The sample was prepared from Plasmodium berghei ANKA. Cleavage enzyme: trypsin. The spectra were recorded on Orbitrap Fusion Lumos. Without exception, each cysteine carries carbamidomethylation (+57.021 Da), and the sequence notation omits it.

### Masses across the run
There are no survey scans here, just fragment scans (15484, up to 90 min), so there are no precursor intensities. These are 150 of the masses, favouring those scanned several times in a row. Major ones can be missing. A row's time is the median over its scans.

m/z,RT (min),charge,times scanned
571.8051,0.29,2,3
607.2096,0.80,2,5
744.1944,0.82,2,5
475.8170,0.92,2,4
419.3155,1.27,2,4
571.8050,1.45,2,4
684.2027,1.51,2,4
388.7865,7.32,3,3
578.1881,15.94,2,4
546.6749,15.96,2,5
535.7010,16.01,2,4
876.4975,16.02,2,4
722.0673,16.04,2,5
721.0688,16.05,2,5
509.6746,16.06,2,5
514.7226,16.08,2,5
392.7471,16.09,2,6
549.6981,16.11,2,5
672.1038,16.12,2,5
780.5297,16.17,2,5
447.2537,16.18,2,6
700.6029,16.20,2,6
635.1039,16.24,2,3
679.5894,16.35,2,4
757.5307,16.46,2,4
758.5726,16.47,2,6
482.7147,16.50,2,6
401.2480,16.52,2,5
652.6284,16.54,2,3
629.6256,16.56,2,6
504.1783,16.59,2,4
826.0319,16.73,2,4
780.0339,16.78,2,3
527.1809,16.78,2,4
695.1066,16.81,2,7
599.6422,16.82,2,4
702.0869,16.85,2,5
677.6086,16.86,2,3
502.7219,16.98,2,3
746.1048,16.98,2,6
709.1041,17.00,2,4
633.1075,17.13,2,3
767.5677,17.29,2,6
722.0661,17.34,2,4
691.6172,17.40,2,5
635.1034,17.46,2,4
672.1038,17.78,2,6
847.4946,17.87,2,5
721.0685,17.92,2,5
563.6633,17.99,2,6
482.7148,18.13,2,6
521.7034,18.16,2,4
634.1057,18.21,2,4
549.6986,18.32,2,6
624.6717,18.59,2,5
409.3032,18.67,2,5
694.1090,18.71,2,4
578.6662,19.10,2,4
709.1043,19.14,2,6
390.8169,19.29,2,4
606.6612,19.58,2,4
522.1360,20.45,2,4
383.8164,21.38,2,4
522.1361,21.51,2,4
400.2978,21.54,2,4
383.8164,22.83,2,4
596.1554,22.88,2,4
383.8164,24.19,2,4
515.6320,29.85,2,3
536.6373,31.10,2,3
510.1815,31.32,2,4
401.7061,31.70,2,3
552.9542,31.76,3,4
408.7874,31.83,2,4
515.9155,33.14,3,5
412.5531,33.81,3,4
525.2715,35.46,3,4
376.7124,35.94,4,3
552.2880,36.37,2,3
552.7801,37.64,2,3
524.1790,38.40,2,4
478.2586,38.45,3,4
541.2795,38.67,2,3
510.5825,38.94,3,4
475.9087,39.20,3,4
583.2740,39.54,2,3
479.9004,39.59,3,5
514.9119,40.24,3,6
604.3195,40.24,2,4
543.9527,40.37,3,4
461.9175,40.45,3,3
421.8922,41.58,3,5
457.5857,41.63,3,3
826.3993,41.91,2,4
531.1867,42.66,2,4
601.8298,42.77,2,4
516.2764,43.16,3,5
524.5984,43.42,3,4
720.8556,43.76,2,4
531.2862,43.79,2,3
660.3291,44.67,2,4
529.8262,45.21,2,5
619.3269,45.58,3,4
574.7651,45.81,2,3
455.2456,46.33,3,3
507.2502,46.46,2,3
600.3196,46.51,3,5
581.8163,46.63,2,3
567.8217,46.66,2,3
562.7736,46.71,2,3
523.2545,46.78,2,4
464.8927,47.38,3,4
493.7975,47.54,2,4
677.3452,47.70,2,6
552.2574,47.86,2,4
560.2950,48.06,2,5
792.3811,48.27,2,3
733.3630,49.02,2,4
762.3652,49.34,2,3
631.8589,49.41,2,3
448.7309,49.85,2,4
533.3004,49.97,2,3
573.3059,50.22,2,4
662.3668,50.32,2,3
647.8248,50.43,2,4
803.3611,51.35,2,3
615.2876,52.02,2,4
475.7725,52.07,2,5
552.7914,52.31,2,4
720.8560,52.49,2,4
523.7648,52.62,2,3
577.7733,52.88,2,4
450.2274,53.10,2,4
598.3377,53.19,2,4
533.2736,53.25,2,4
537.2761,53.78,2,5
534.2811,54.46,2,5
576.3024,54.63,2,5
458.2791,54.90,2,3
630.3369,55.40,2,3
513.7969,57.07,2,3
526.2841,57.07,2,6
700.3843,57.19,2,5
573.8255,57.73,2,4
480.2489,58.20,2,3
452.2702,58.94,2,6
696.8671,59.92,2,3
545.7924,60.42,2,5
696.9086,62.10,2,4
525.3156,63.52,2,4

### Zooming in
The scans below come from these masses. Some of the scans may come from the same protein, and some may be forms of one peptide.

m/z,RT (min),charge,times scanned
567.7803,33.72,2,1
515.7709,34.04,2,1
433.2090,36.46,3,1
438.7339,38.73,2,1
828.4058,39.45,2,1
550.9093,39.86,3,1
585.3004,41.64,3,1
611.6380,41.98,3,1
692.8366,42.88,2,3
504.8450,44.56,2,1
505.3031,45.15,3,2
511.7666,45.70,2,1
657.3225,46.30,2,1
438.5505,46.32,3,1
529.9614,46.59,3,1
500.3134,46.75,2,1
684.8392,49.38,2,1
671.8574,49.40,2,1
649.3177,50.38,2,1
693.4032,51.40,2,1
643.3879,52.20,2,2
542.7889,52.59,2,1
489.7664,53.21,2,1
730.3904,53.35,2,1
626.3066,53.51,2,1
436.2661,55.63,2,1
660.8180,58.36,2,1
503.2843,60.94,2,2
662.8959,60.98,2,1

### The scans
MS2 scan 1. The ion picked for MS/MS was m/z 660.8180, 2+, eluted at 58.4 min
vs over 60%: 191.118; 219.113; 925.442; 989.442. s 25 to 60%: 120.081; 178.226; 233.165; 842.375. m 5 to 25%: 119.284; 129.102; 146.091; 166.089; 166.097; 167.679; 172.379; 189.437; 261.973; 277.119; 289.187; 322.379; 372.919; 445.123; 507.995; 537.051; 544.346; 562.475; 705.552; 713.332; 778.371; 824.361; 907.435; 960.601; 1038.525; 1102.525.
Annotation:
a2	191.118
b2	219.113
y8	989.442
y8-CH4SO	925.442
y7	842.375
imm(F)	120.081
y6	713.332
y9-CH4SO	1038.525
y9	1102.525
y7-CH4SO	778.371
y7-H2O	824.361
y3	289.187
int(FE)	277.119
y1-H2O	129.102
Match: AFIFENYM(ox)AAK (confident)

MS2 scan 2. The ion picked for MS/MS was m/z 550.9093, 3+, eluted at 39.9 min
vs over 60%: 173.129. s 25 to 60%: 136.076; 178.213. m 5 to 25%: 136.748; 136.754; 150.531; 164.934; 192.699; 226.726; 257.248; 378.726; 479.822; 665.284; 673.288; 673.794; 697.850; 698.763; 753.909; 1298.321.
Annotation: none
Match: none found

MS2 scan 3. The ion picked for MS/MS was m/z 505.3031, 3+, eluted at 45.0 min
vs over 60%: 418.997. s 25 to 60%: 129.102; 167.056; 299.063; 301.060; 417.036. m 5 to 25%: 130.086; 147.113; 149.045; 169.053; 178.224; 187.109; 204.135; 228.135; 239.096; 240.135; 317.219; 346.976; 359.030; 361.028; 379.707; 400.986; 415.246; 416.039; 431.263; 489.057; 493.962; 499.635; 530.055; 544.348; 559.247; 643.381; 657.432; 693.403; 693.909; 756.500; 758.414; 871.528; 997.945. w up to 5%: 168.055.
Annotation:
y1-H2O	129.102
y5	544.348
y6	657.432
y4	431.263
y3	317.219
y2	204.135
y8	871.528
y13++	693.403
y1	147.113
b6	643.381
b7	758.414
y1-NH3	130.086
y2-NH3	187.109
y7	756.500
b7++	379.707
Match: KTGVEKDVLINLGK (confident)

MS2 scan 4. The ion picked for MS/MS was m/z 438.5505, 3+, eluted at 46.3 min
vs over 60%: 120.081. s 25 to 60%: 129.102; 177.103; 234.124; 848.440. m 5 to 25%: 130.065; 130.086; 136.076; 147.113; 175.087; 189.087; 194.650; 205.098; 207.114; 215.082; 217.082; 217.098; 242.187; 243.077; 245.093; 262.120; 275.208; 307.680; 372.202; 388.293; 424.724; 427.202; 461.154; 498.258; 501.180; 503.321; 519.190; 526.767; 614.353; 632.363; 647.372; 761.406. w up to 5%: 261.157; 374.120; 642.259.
Annotation:
imm(F)	120.081
y1-H2O	129.102
int(FG-CO)	177.103
a2	234.124
y7	848.440
y1	147.113
y5	632.363
y7++	424.724
y6	761.406
int(SE)	217.082
y3	388.293
y2	275.208
y4	503.321
y1-NH3	130.086
int(FG)	205.098
int(SE-CO)	189.087
y3++	194.650
b2	262.120
y8++	498.258
int(SEED)	461.154
y5-H2O	614.353
int(LK)	242.187
y6-H2O++	372.202
y5-H2O++	307.680
b2-NH3	245.093
y9++	526.767
int(EED)	374.120
Match: NFGFSEEDLKK (confident)

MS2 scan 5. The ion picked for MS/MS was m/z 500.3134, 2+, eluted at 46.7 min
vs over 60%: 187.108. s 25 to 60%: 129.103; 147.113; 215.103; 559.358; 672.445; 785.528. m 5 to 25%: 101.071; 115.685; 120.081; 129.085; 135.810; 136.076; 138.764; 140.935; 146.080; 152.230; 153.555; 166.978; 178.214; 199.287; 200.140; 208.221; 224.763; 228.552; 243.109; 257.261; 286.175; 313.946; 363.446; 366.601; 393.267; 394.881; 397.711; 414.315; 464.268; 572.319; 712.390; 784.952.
Annotation:
a2	187.108
y7	785.528
y6	672.445
b2	215.103
y5	559.358
y1-H2O	129.103
y1	147.113
y7++	393.267
Match: DVLINLGKK (confident)

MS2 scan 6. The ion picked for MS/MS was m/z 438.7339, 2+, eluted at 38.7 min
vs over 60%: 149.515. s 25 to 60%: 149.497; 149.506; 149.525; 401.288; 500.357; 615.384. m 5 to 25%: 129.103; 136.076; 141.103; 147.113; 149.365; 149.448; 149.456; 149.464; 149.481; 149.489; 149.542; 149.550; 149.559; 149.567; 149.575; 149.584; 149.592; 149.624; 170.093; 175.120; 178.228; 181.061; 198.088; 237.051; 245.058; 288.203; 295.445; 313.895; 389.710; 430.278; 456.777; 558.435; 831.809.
Annotation:
y5	615.384
y3	401.288
y4	500.357
y1	175.120
y2	288.203
b2-CH4SO	198.088
b2-NH3	245.058
Match: NM(ox)DVILR (confident)

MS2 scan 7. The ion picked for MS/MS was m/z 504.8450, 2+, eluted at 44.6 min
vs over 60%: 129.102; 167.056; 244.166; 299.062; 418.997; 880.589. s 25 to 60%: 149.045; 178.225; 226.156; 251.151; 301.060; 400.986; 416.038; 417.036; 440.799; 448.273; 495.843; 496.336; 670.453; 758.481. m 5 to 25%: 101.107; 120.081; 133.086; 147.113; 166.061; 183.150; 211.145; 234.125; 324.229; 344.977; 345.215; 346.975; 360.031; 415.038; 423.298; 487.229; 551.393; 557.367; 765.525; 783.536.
Annotation:
y2	244.166
y8	880.589
y1-H2O	129.102
y6	670.453
y8++	440.799
precursor-NH3++	496.336
b2	226.156
precursor-H2O++	495.843
int(PLIV)	423.298
y1	147.113
b7	765.525
b6-NH3++	324.229
y7	783.536
y3	345.215
y5	557.367
a1	101.107
b5	551.393
Match: KPLIVITPK (confident)

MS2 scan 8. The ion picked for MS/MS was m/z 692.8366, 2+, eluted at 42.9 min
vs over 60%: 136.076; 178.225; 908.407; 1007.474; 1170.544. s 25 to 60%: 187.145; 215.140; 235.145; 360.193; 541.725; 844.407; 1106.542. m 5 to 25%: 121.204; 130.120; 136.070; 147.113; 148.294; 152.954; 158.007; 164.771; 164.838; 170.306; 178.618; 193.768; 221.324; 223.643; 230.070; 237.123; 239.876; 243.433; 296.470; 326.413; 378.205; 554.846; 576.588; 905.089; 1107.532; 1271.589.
Annotation:
imm(Y)	136.076
y7	908.407
y9	1170.544
y8	1007.474
a2	187.145
b3-H2O	360.193
y9-CH4SO	1106.542
b2	215.140
y7-CH4SO	844.407
y10	1271.589
y1	147.113
b3	378.205
Match: ITYVNEEM(ox)IEK (confident)

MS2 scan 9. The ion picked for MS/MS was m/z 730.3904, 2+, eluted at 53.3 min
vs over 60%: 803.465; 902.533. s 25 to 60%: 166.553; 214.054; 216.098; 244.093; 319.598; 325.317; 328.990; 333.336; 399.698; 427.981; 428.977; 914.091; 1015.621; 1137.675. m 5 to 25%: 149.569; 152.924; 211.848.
Annotation:
y8	803.465
y9	902.533
a2	216.098
y10	1015.621
b2	244.093
Match: NENSLVSQGLTGIK (fairly confident)

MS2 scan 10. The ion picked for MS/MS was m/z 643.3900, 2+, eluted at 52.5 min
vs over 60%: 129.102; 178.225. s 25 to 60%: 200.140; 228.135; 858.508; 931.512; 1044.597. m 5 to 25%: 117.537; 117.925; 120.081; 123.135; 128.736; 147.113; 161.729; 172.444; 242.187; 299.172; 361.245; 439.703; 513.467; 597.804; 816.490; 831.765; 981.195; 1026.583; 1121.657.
Annotation:
y1-H2O	129.102
y9	1044.597
y8	931.512
b9	1026.583
y1	147.113
y7	816.490
b2	242.187
b10-H2O	1121.657
y3	361.245
Match: KLIDENVITLK (confident)

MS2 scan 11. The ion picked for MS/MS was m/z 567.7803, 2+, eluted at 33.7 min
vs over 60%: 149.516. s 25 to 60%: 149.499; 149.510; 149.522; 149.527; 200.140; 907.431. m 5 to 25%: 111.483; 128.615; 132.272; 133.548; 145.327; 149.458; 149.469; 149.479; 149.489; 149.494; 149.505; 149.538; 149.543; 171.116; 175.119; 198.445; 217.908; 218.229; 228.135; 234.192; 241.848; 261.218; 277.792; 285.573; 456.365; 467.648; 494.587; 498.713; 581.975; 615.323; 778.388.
Annotation:
a2	200.140
y8	907.431
y7	778.388
y6	615.323
b2	228.135
y1	175.119
Match: NIEYSPGAQR (fairly confident)

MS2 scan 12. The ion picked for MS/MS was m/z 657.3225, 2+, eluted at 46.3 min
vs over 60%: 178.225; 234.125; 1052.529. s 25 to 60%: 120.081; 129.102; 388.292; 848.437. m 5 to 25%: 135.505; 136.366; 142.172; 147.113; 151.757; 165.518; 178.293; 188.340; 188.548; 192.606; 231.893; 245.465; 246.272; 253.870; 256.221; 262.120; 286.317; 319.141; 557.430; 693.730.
Same neutral mass as scan 4, at another charge and at about the same time. Recurring here: scan 4's b2, y1, y3 and y7.
Annotation:
y9	1052.529
a2	234.125
imm(F)	120.081
y7	848.437
y1-H2O	129.102
y3	388.292
b3	319.141
b2	262.120
y1	147.113
Match: NFGFSEEDLKK (confident)

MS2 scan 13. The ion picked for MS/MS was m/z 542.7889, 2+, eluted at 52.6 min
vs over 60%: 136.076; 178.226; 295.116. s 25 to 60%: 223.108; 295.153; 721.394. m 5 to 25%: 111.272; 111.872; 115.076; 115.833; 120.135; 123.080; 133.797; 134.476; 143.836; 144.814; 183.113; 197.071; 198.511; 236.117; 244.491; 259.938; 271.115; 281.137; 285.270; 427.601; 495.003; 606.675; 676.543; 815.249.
Annotation: none
Match: not identified

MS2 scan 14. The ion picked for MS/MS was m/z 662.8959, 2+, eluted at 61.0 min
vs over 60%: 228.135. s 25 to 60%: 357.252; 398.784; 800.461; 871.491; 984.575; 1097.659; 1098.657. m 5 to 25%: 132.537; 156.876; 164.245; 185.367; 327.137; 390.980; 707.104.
Annotation:
b2	228.135
y10 M+1	1098.657
y9	984.575
y8	871.491
y10	1097.659
y7	800.461
y3	357.252
Match: VQILAESINPIK (fairly confident)

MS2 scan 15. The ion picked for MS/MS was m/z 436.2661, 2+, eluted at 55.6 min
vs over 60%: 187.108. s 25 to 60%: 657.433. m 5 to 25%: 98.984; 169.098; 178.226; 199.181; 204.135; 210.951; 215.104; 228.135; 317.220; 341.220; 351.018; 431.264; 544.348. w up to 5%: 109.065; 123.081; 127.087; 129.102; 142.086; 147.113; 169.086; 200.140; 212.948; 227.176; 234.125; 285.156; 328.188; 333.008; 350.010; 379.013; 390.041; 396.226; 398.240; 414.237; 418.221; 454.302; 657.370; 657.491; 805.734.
Compared with scan 5, this peptide measures about 128.09 Da lighter. Recurring here: scan 5's b2 and y1. Moved by the same mass: that scan's y5 to 431.264 (y4 here), y6 to 544.348 (y5 here), y7 to 657.433 (y6 here).
Annotation:
a2	187.108
y6	657.433
b2	215.104
y5	544.348
int(LIN)	341.220
y4	431.264
y2	204.135
int(IN)	228.135
y3	317.220
int(LI-CO)	199.181
y1	147.113
y4-NH3	414.237
int(LI)	227.176
y1-H2O	129.102
int(IN-CO)	200.140
b3	328.188
int(INLG)	398.240
int(LINL)	454.302
int(NLG)	285.156
Match: DVLINLGK (confident)

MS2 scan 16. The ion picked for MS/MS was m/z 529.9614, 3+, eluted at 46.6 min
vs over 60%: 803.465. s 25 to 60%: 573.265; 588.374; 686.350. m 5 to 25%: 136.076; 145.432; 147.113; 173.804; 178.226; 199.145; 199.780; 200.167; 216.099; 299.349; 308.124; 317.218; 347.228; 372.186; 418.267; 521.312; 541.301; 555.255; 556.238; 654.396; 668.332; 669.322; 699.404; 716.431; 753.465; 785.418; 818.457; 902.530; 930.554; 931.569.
Against scan 9, the neutral mass is about 128.10 Da heavier. Recurring here: scan 9's y8 and y9. Moved by the same mass: that scan's b2 to 372.186 (b3 here).
Annotation:
y8	803.465
y6	588.374
b5	573.265
b6	686.350
y1	147.113
y9	902.530
b5-H2O	555.255
y7-NH3	699.404
y3	317.218
b7	785.418
int(SQ)	216.099
y4	418.267
y7	716.431
b6-NH3	669.322
b6-H2O	668.332
b3	372.186
b5-NH3	556.238
Match: KNENSLVSQGLTGIK (confident)

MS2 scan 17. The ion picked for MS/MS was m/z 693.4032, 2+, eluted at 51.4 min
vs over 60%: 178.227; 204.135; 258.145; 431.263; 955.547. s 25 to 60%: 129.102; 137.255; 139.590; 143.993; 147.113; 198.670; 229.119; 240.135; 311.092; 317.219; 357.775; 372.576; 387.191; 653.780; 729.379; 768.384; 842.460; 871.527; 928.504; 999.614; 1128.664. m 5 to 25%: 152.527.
Relative to scan 3, this peptide measures about 128.10 Da lighter. Recurring here: that scan's y1, y2, y3, y4 and y8.
Annotation:
b3	258.145
y4	431.263
y2	204.135
b9	955.547
y10	1128.664
b7	729.379
y1-H2O	129.102
y8	871.527
b8	842.460
y3	317.219
y9	999.614
b4	387.191
int(VE)	229.119
b3-H2O	240.135
y1	147.113
Match: TGVEKDVLINLGK (confident)

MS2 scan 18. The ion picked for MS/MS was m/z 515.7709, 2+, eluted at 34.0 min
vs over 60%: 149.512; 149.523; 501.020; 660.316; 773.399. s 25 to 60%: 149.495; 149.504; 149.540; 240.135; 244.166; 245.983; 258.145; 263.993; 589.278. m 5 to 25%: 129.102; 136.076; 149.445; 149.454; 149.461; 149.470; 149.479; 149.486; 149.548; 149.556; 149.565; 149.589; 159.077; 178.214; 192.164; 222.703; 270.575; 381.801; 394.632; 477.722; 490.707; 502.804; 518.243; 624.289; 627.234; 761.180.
Annotation:
y6	660.316
y7	773.399
b3-H2O	240.135
y5	589.278
y2	244.166
b3	258.145
y4	518.243
y1-H2O	129.102
b2	159.077
Match: ASVLAACNPK (confident)

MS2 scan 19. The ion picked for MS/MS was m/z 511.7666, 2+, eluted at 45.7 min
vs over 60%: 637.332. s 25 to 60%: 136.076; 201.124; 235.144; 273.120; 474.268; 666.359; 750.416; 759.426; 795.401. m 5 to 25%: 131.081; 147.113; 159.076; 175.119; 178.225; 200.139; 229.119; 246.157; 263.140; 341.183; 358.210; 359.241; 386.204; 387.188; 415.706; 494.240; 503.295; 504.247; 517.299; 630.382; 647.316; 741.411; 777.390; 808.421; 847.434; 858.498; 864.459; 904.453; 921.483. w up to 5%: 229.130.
Annotation:
y5	637.332
imm(Y)	136.076
b3	273.120
int(DI-CO)	201.124
y4	474.268
y6	750.416
y3	359.241
b2	159.076
int(DI)	229.119
y7	864.459
y8	921.483
y8-NH3	904.453
y1	175.119
a2	131.081
a4	358.210
y7-NH3	847.434
y2	246.157
b4	386.204
y2-NH3	229.130
Match: TGNIYDIAR (confident)
Probable co-eluting peptide: YVELIQEK (2+, m/z 511.28): y1 147.113, b2 263.140, y4 517.299, y5 630.382, y6 759.426, y7 858.498

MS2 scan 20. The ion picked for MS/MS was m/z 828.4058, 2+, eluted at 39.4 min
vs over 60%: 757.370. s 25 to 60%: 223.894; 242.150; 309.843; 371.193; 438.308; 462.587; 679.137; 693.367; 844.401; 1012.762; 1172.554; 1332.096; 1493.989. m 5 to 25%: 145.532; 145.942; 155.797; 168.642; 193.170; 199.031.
Annotation:
y7	757.370
b3	371.193
y7-CH4SO	693.367
y8	844.401
b2	242.150
Match: LQEIAQESPPGSM(ox)PR (fairly confident)

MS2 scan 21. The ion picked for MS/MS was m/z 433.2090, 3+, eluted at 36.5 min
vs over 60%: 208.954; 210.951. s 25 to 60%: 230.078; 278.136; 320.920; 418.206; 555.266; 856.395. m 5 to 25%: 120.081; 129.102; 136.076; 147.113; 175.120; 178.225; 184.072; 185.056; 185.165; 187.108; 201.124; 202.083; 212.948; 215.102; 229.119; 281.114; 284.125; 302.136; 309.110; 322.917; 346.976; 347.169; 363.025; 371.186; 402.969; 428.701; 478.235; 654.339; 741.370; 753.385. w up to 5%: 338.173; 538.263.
Annotation:
y5	555.266
y4	418.206
y5++	278.136
y8	856.395
b2	230.078
y8++	428.701
y9++	478.235
y1	175.120
y7	741.370
y7++	371.186
y3	347.169
int(VDS-H2O)	284.125
a2	202.083
int(VDS)	302.136
y6	654.339
Match: NDIVDSVHAGDR (confident)

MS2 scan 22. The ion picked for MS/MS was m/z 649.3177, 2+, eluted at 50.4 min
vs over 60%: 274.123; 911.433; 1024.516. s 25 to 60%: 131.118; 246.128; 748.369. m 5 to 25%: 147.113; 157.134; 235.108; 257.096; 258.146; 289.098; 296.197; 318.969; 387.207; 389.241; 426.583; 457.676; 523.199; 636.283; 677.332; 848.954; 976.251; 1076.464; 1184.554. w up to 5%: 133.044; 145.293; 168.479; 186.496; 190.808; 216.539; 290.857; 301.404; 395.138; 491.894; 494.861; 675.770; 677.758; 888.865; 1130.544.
Annotation:
y7	911.433
b2	274.123
y8	1024.516
a2	246.128
y6	748.369
y5	677.332
int(CQ)	289.098
y9	1184.554
int(YACQ)	523.199
b3	387.207
y3	389.241
y2-H2O	258.146
int(YA)	235.108
y1	147.113
int(YAC)	395.138
imm(C(cam))	133.044
Match: LCIYACQIEK (confident)

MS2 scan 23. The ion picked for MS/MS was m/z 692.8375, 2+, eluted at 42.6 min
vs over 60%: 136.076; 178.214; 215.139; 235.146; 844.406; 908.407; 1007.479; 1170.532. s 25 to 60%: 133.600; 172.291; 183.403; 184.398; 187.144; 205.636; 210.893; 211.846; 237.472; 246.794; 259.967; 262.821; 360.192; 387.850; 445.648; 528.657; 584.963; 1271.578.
Same precursor as scan 8 and at about the same time. Shared peaks include that scan's b2, y7, y8, y9 and y10.
Annotation:
imm(Y)	136.076
y7	908.407
b2	215.139
y8	1007.479
y9	1170.532
y7-CH4SO	844.406
a2	187.144
b3-H2O	360.192
y10	1271.578
Match: ITYVNEEM(ox)IEK (fairly confident)

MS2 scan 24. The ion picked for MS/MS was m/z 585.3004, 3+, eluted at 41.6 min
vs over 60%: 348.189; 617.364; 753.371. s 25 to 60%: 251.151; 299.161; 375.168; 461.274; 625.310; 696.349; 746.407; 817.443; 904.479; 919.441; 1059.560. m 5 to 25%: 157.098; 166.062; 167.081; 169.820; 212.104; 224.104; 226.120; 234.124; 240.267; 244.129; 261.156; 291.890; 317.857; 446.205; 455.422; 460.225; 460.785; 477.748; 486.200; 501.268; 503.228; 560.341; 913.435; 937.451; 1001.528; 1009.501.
Annotation:
y3	348.189
y6	617.364
b7	753.371
y8	817.443
y4	461.274
b2	251.151
y7	746.407
b6	696.349
int(PNY)	375.168
y9	904.479
b9-H2O	919.441
b5	625.310
y10++	501.268
y2	261.156
y5	560.341
int(PNYA)	446.205
y10	1001.528
int(PN)	212.104
int(PNYAG)	503.228
b9	937.451
b9-H2O++	460.225
y2-NH3	244.129
int(AGP)	226.120
int(GV)	157.098
Match: IHPNYAGPSAEGVISNK (confident)

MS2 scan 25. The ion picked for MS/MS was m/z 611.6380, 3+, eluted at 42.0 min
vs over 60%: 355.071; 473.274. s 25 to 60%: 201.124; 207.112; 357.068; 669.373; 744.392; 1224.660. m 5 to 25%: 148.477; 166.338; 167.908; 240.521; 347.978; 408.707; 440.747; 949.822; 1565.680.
Annotation:
y5	473.274
y8	744.392
y2-NH3	201.124
b6	669.373
b7++	408.707
Match: LRGDINM(ox)CIVGDPGTAK (fairly confident)

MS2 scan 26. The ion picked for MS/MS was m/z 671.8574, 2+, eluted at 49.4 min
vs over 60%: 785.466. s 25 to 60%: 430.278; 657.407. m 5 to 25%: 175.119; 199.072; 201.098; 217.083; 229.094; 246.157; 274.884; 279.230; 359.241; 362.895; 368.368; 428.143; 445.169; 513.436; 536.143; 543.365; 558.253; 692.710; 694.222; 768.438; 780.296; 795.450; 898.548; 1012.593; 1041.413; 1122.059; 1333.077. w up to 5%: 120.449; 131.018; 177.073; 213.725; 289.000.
Annotation:
y7	785.466
y6	657.407
y4	430.278
y8	898.548
y2	246.157
b4	445.169
y9	1012.593
y1	175.119
y7-NH3	768.438
b5	558.253
y3	359.241
int(NN)	229.094
y5	543.365
b4-NH3	428.143
b2-H2O	199.072
b2	217.083
int(NN-CO)	201.098
Match: DTNNIQNIAIAR (confident)

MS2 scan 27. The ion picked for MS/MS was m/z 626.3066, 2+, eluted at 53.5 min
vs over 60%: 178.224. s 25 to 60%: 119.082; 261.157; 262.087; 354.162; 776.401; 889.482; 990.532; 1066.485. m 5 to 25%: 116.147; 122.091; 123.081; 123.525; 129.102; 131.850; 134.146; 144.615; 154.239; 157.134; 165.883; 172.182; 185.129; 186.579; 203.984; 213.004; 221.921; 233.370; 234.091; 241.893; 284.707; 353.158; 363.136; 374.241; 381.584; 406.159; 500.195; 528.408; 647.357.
Annotation:
b2	262.087
y8	990.532
y6	776.401
y7	889.482
y2	261.157
y5	647.357
b3	363.136
y3	374.241
a2	234.091
y1-H2O	129.102
Match: TCTLECLINK (confident)

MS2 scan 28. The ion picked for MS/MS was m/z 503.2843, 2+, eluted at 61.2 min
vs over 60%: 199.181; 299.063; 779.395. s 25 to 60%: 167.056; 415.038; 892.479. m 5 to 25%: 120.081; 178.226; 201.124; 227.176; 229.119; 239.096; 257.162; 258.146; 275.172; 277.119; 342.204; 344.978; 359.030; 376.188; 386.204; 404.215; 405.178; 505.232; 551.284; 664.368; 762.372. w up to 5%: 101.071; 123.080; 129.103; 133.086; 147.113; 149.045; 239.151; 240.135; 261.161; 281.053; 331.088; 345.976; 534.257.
Annotation:
y6	779.395
a2	199.181
y7	892.479
y4	551.284
y2	275.172
y2-NH3	258.146
b2	227.176
y5	664.368
b3	342.204
y3-H2O	386.204
y3	404.215
y2-H2O	257.162
int(FE)	277.119
int(DIF)	376.188
int(FEQ)	405.178
imm(F)	120.081
int(LD)	229.119
int(DIFE)	505.232
int(LD-CO)	201.124
y6-NH3	762.372
y1	147.113
y1-H2O	129.103
int(IF)	261.161
y4-NH3	534.257
imm(Q)	101.071
Match: ILDIFEQK (confident)

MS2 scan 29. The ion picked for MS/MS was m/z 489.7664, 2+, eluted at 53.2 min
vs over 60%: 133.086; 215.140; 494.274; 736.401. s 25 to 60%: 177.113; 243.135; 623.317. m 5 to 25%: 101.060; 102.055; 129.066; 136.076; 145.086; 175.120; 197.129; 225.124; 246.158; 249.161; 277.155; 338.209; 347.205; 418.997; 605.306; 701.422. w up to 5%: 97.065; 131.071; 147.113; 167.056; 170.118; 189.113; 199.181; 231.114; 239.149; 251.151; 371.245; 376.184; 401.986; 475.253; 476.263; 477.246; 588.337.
Annotation:
a2	215.140
y6	736.401
y4	494.274
y5	623.317
b2	243.135
y3	347.205
y5-H2O	605.306
y1	175.120
b3-H2O	338.209
a1	102.055
y2	246.158
b2-H2O	225.124
y4-H2O	476.263
y4-NH3	477.246
Match: EILEFTAR (confident)

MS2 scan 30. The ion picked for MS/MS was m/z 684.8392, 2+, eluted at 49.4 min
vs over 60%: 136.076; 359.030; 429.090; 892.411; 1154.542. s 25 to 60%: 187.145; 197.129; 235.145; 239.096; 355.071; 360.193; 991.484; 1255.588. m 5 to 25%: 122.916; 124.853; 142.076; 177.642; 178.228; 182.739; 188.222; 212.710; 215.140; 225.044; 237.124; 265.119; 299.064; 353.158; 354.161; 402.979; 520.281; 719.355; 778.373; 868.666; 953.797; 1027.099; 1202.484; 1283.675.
Against scan 8, this peptide measures about 15.99 Da lighter. Recurring here: that scan's b2. Moved by the same mass: scan 8's y7 to 892.411, y8 to 991.484, y9 to 1154.542, y10 to 1255.588.
Annotation:
y7	892.411
y9	1154.542
imm(Y)	136.076
y8	991.484
a2	187.145
y10	1255.588
b3-H2O	360.193
b2-H2O	197.129
b2	215.140
int(TY)	265.119
y6	778.373
y4	520.281
int(TY-CO)	237.124
Match: ITYVNEEMIEK (confident)

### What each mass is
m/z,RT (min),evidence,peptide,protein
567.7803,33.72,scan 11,NIEYSPGAQR,DNA replication licensing factor MCM6 (A0A509AKY6)
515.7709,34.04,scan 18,ASVLAACNPK,DNA replication licensing factor MCM6 (A0A509AKY6)
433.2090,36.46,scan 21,NDIVDSVHAGDR,DNA replication licensing factor MCM6 (A0A509AKY6)
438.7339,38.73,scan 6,NM(ox)DVILR,DNA replication licensing factor MCM6 (A0A509AKY6)
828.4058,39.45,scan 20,LQEIAQESPPGSM(ox)PR,DNA replication licensing factor MCM6 (A0A509AKY6)
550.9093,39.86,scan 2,unknown,-
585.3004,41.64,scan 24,IHPNYAGPSAEGVISNK,DNA replication licensing factor MCM6 (A0A509AKY6)
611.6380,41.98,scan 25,LRGDINM(ox)CIVGDPGTAK,DNA replication licensing factor MCM6 (A0A509AKY6)
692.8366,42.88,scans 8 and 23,ITYVNEEM(ox)IEK,"2-oxoglutarate dehydrogenase E1 component, putative (A0A509AHD6)"
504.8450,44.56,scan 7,KPLIVITPK,"2-oxoglutarate dehydrogenase E1 component, putative (A0A509AHD6)"
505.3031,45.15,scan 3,KTGVEKDVLINLGK,"2-oxoglutarate dehydrogenase E1 component, putative (A0A509AHD6)"
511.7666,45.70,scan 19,TGNIYDIAR,"2-oxoglutarate dehydrogenase E1 component, putative (A0A509AHD6)"
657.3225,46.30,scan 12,NFGFSEEDLKK,"2-oxoglutarate dehydrogenase E1 component, putative (A0A509AHD6)"
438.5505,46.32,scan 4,NFGFSEEDLKK,"2-oxoglutarate dehydrogenase E1 component, putative (A0A509AHD6)"
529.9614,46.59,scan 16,KNENSLVSQGLTGIK,DNA replication licensing factor MCM6 (A0A509AKY6)
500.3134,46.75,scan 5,DVLINLGKK,"2-oxoglutarate dehydrogenase E1 component, putative (A0A509AHD6)"
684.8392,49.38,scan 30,ITYVNEEMIEK,"2-oxoglutarate dehydrogenase E1 component, putative (A0A509AHD6)"
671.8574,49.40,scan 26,DTNNIQNIAIAR,"2-oxoglutarate dehydrogenase E1 component, putative (A0A509AHD6)"
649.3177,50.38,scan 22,LCIYACQIEK,DNA replication licensing factor MCM6 (A0A509AKY6)
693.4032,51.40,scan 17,TGVEKDVLINLGK,"2-oxoglutarate dehydrogenase E1 component, putative (A0A509AHD6)"
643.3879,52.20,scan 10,KLIDENVITLK,"2-oxoglutarate dehydrogenase E1 component, putative (A0A509AHD6)"
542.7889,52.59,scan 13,unknown,-
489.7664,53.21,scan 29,EILEFTAR,"2-oxoglutarate dehydrogenase E1 component, putative (A0A509AHD6)"
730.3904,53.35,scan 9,NENSLVSQGLTGIK,DNA replication licensing factor MCM6 (A0A509AKY6)
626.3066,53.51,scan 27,TCTLECLINK,"2-oxoglutarate dehydrogenase E1 component, putative (A0A509AHD6)"
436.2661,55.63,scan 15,DVLINLGK,"2-oxoglutarate dehydrogenase E1 component, putative (A0A509AHD6)"
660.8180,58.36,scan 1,AFIFENYM(ox)AAK,"2-oxoglutarate dehydrogenase E1 component, putative (A0A509AHD6)"
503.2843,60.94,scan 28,ILDIFEQK,DNA replication licensing factor MCM6 (A0A509AKY6)
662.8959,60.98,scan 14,VQILAESINPIK,DNA replication licensing factor MCM6 (A0A509AKY6)

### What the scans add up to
- Scans 1, 3, 4, 5, 7, 8, 10, 12, 15, 17, 19, 23, 26, 27, 29 and 30: 13 peptides of 2-oxoglutarate dehydrogenase E1 component, putative (PBANKA_0710100, A0A509AHD6). These scans cover residues 103-113, 116-124, 170-180, 199-208, 252-270, 545-555, 605-619, 847-855 and 913-924 of its 1038 residues.
- Scans 6, 9, 11, 14, 16, 18, 20, 21, 22, 24, 25 and 28: 12 peptides of DNA replication licensing factor MCM6 (PBANKA_1131600, A0A509AKY6). These scans cover residues 176-195, 301-334, 367-381, 392-401, 481-497, 592-601, 703-712 and 893-909 of its 940 residues.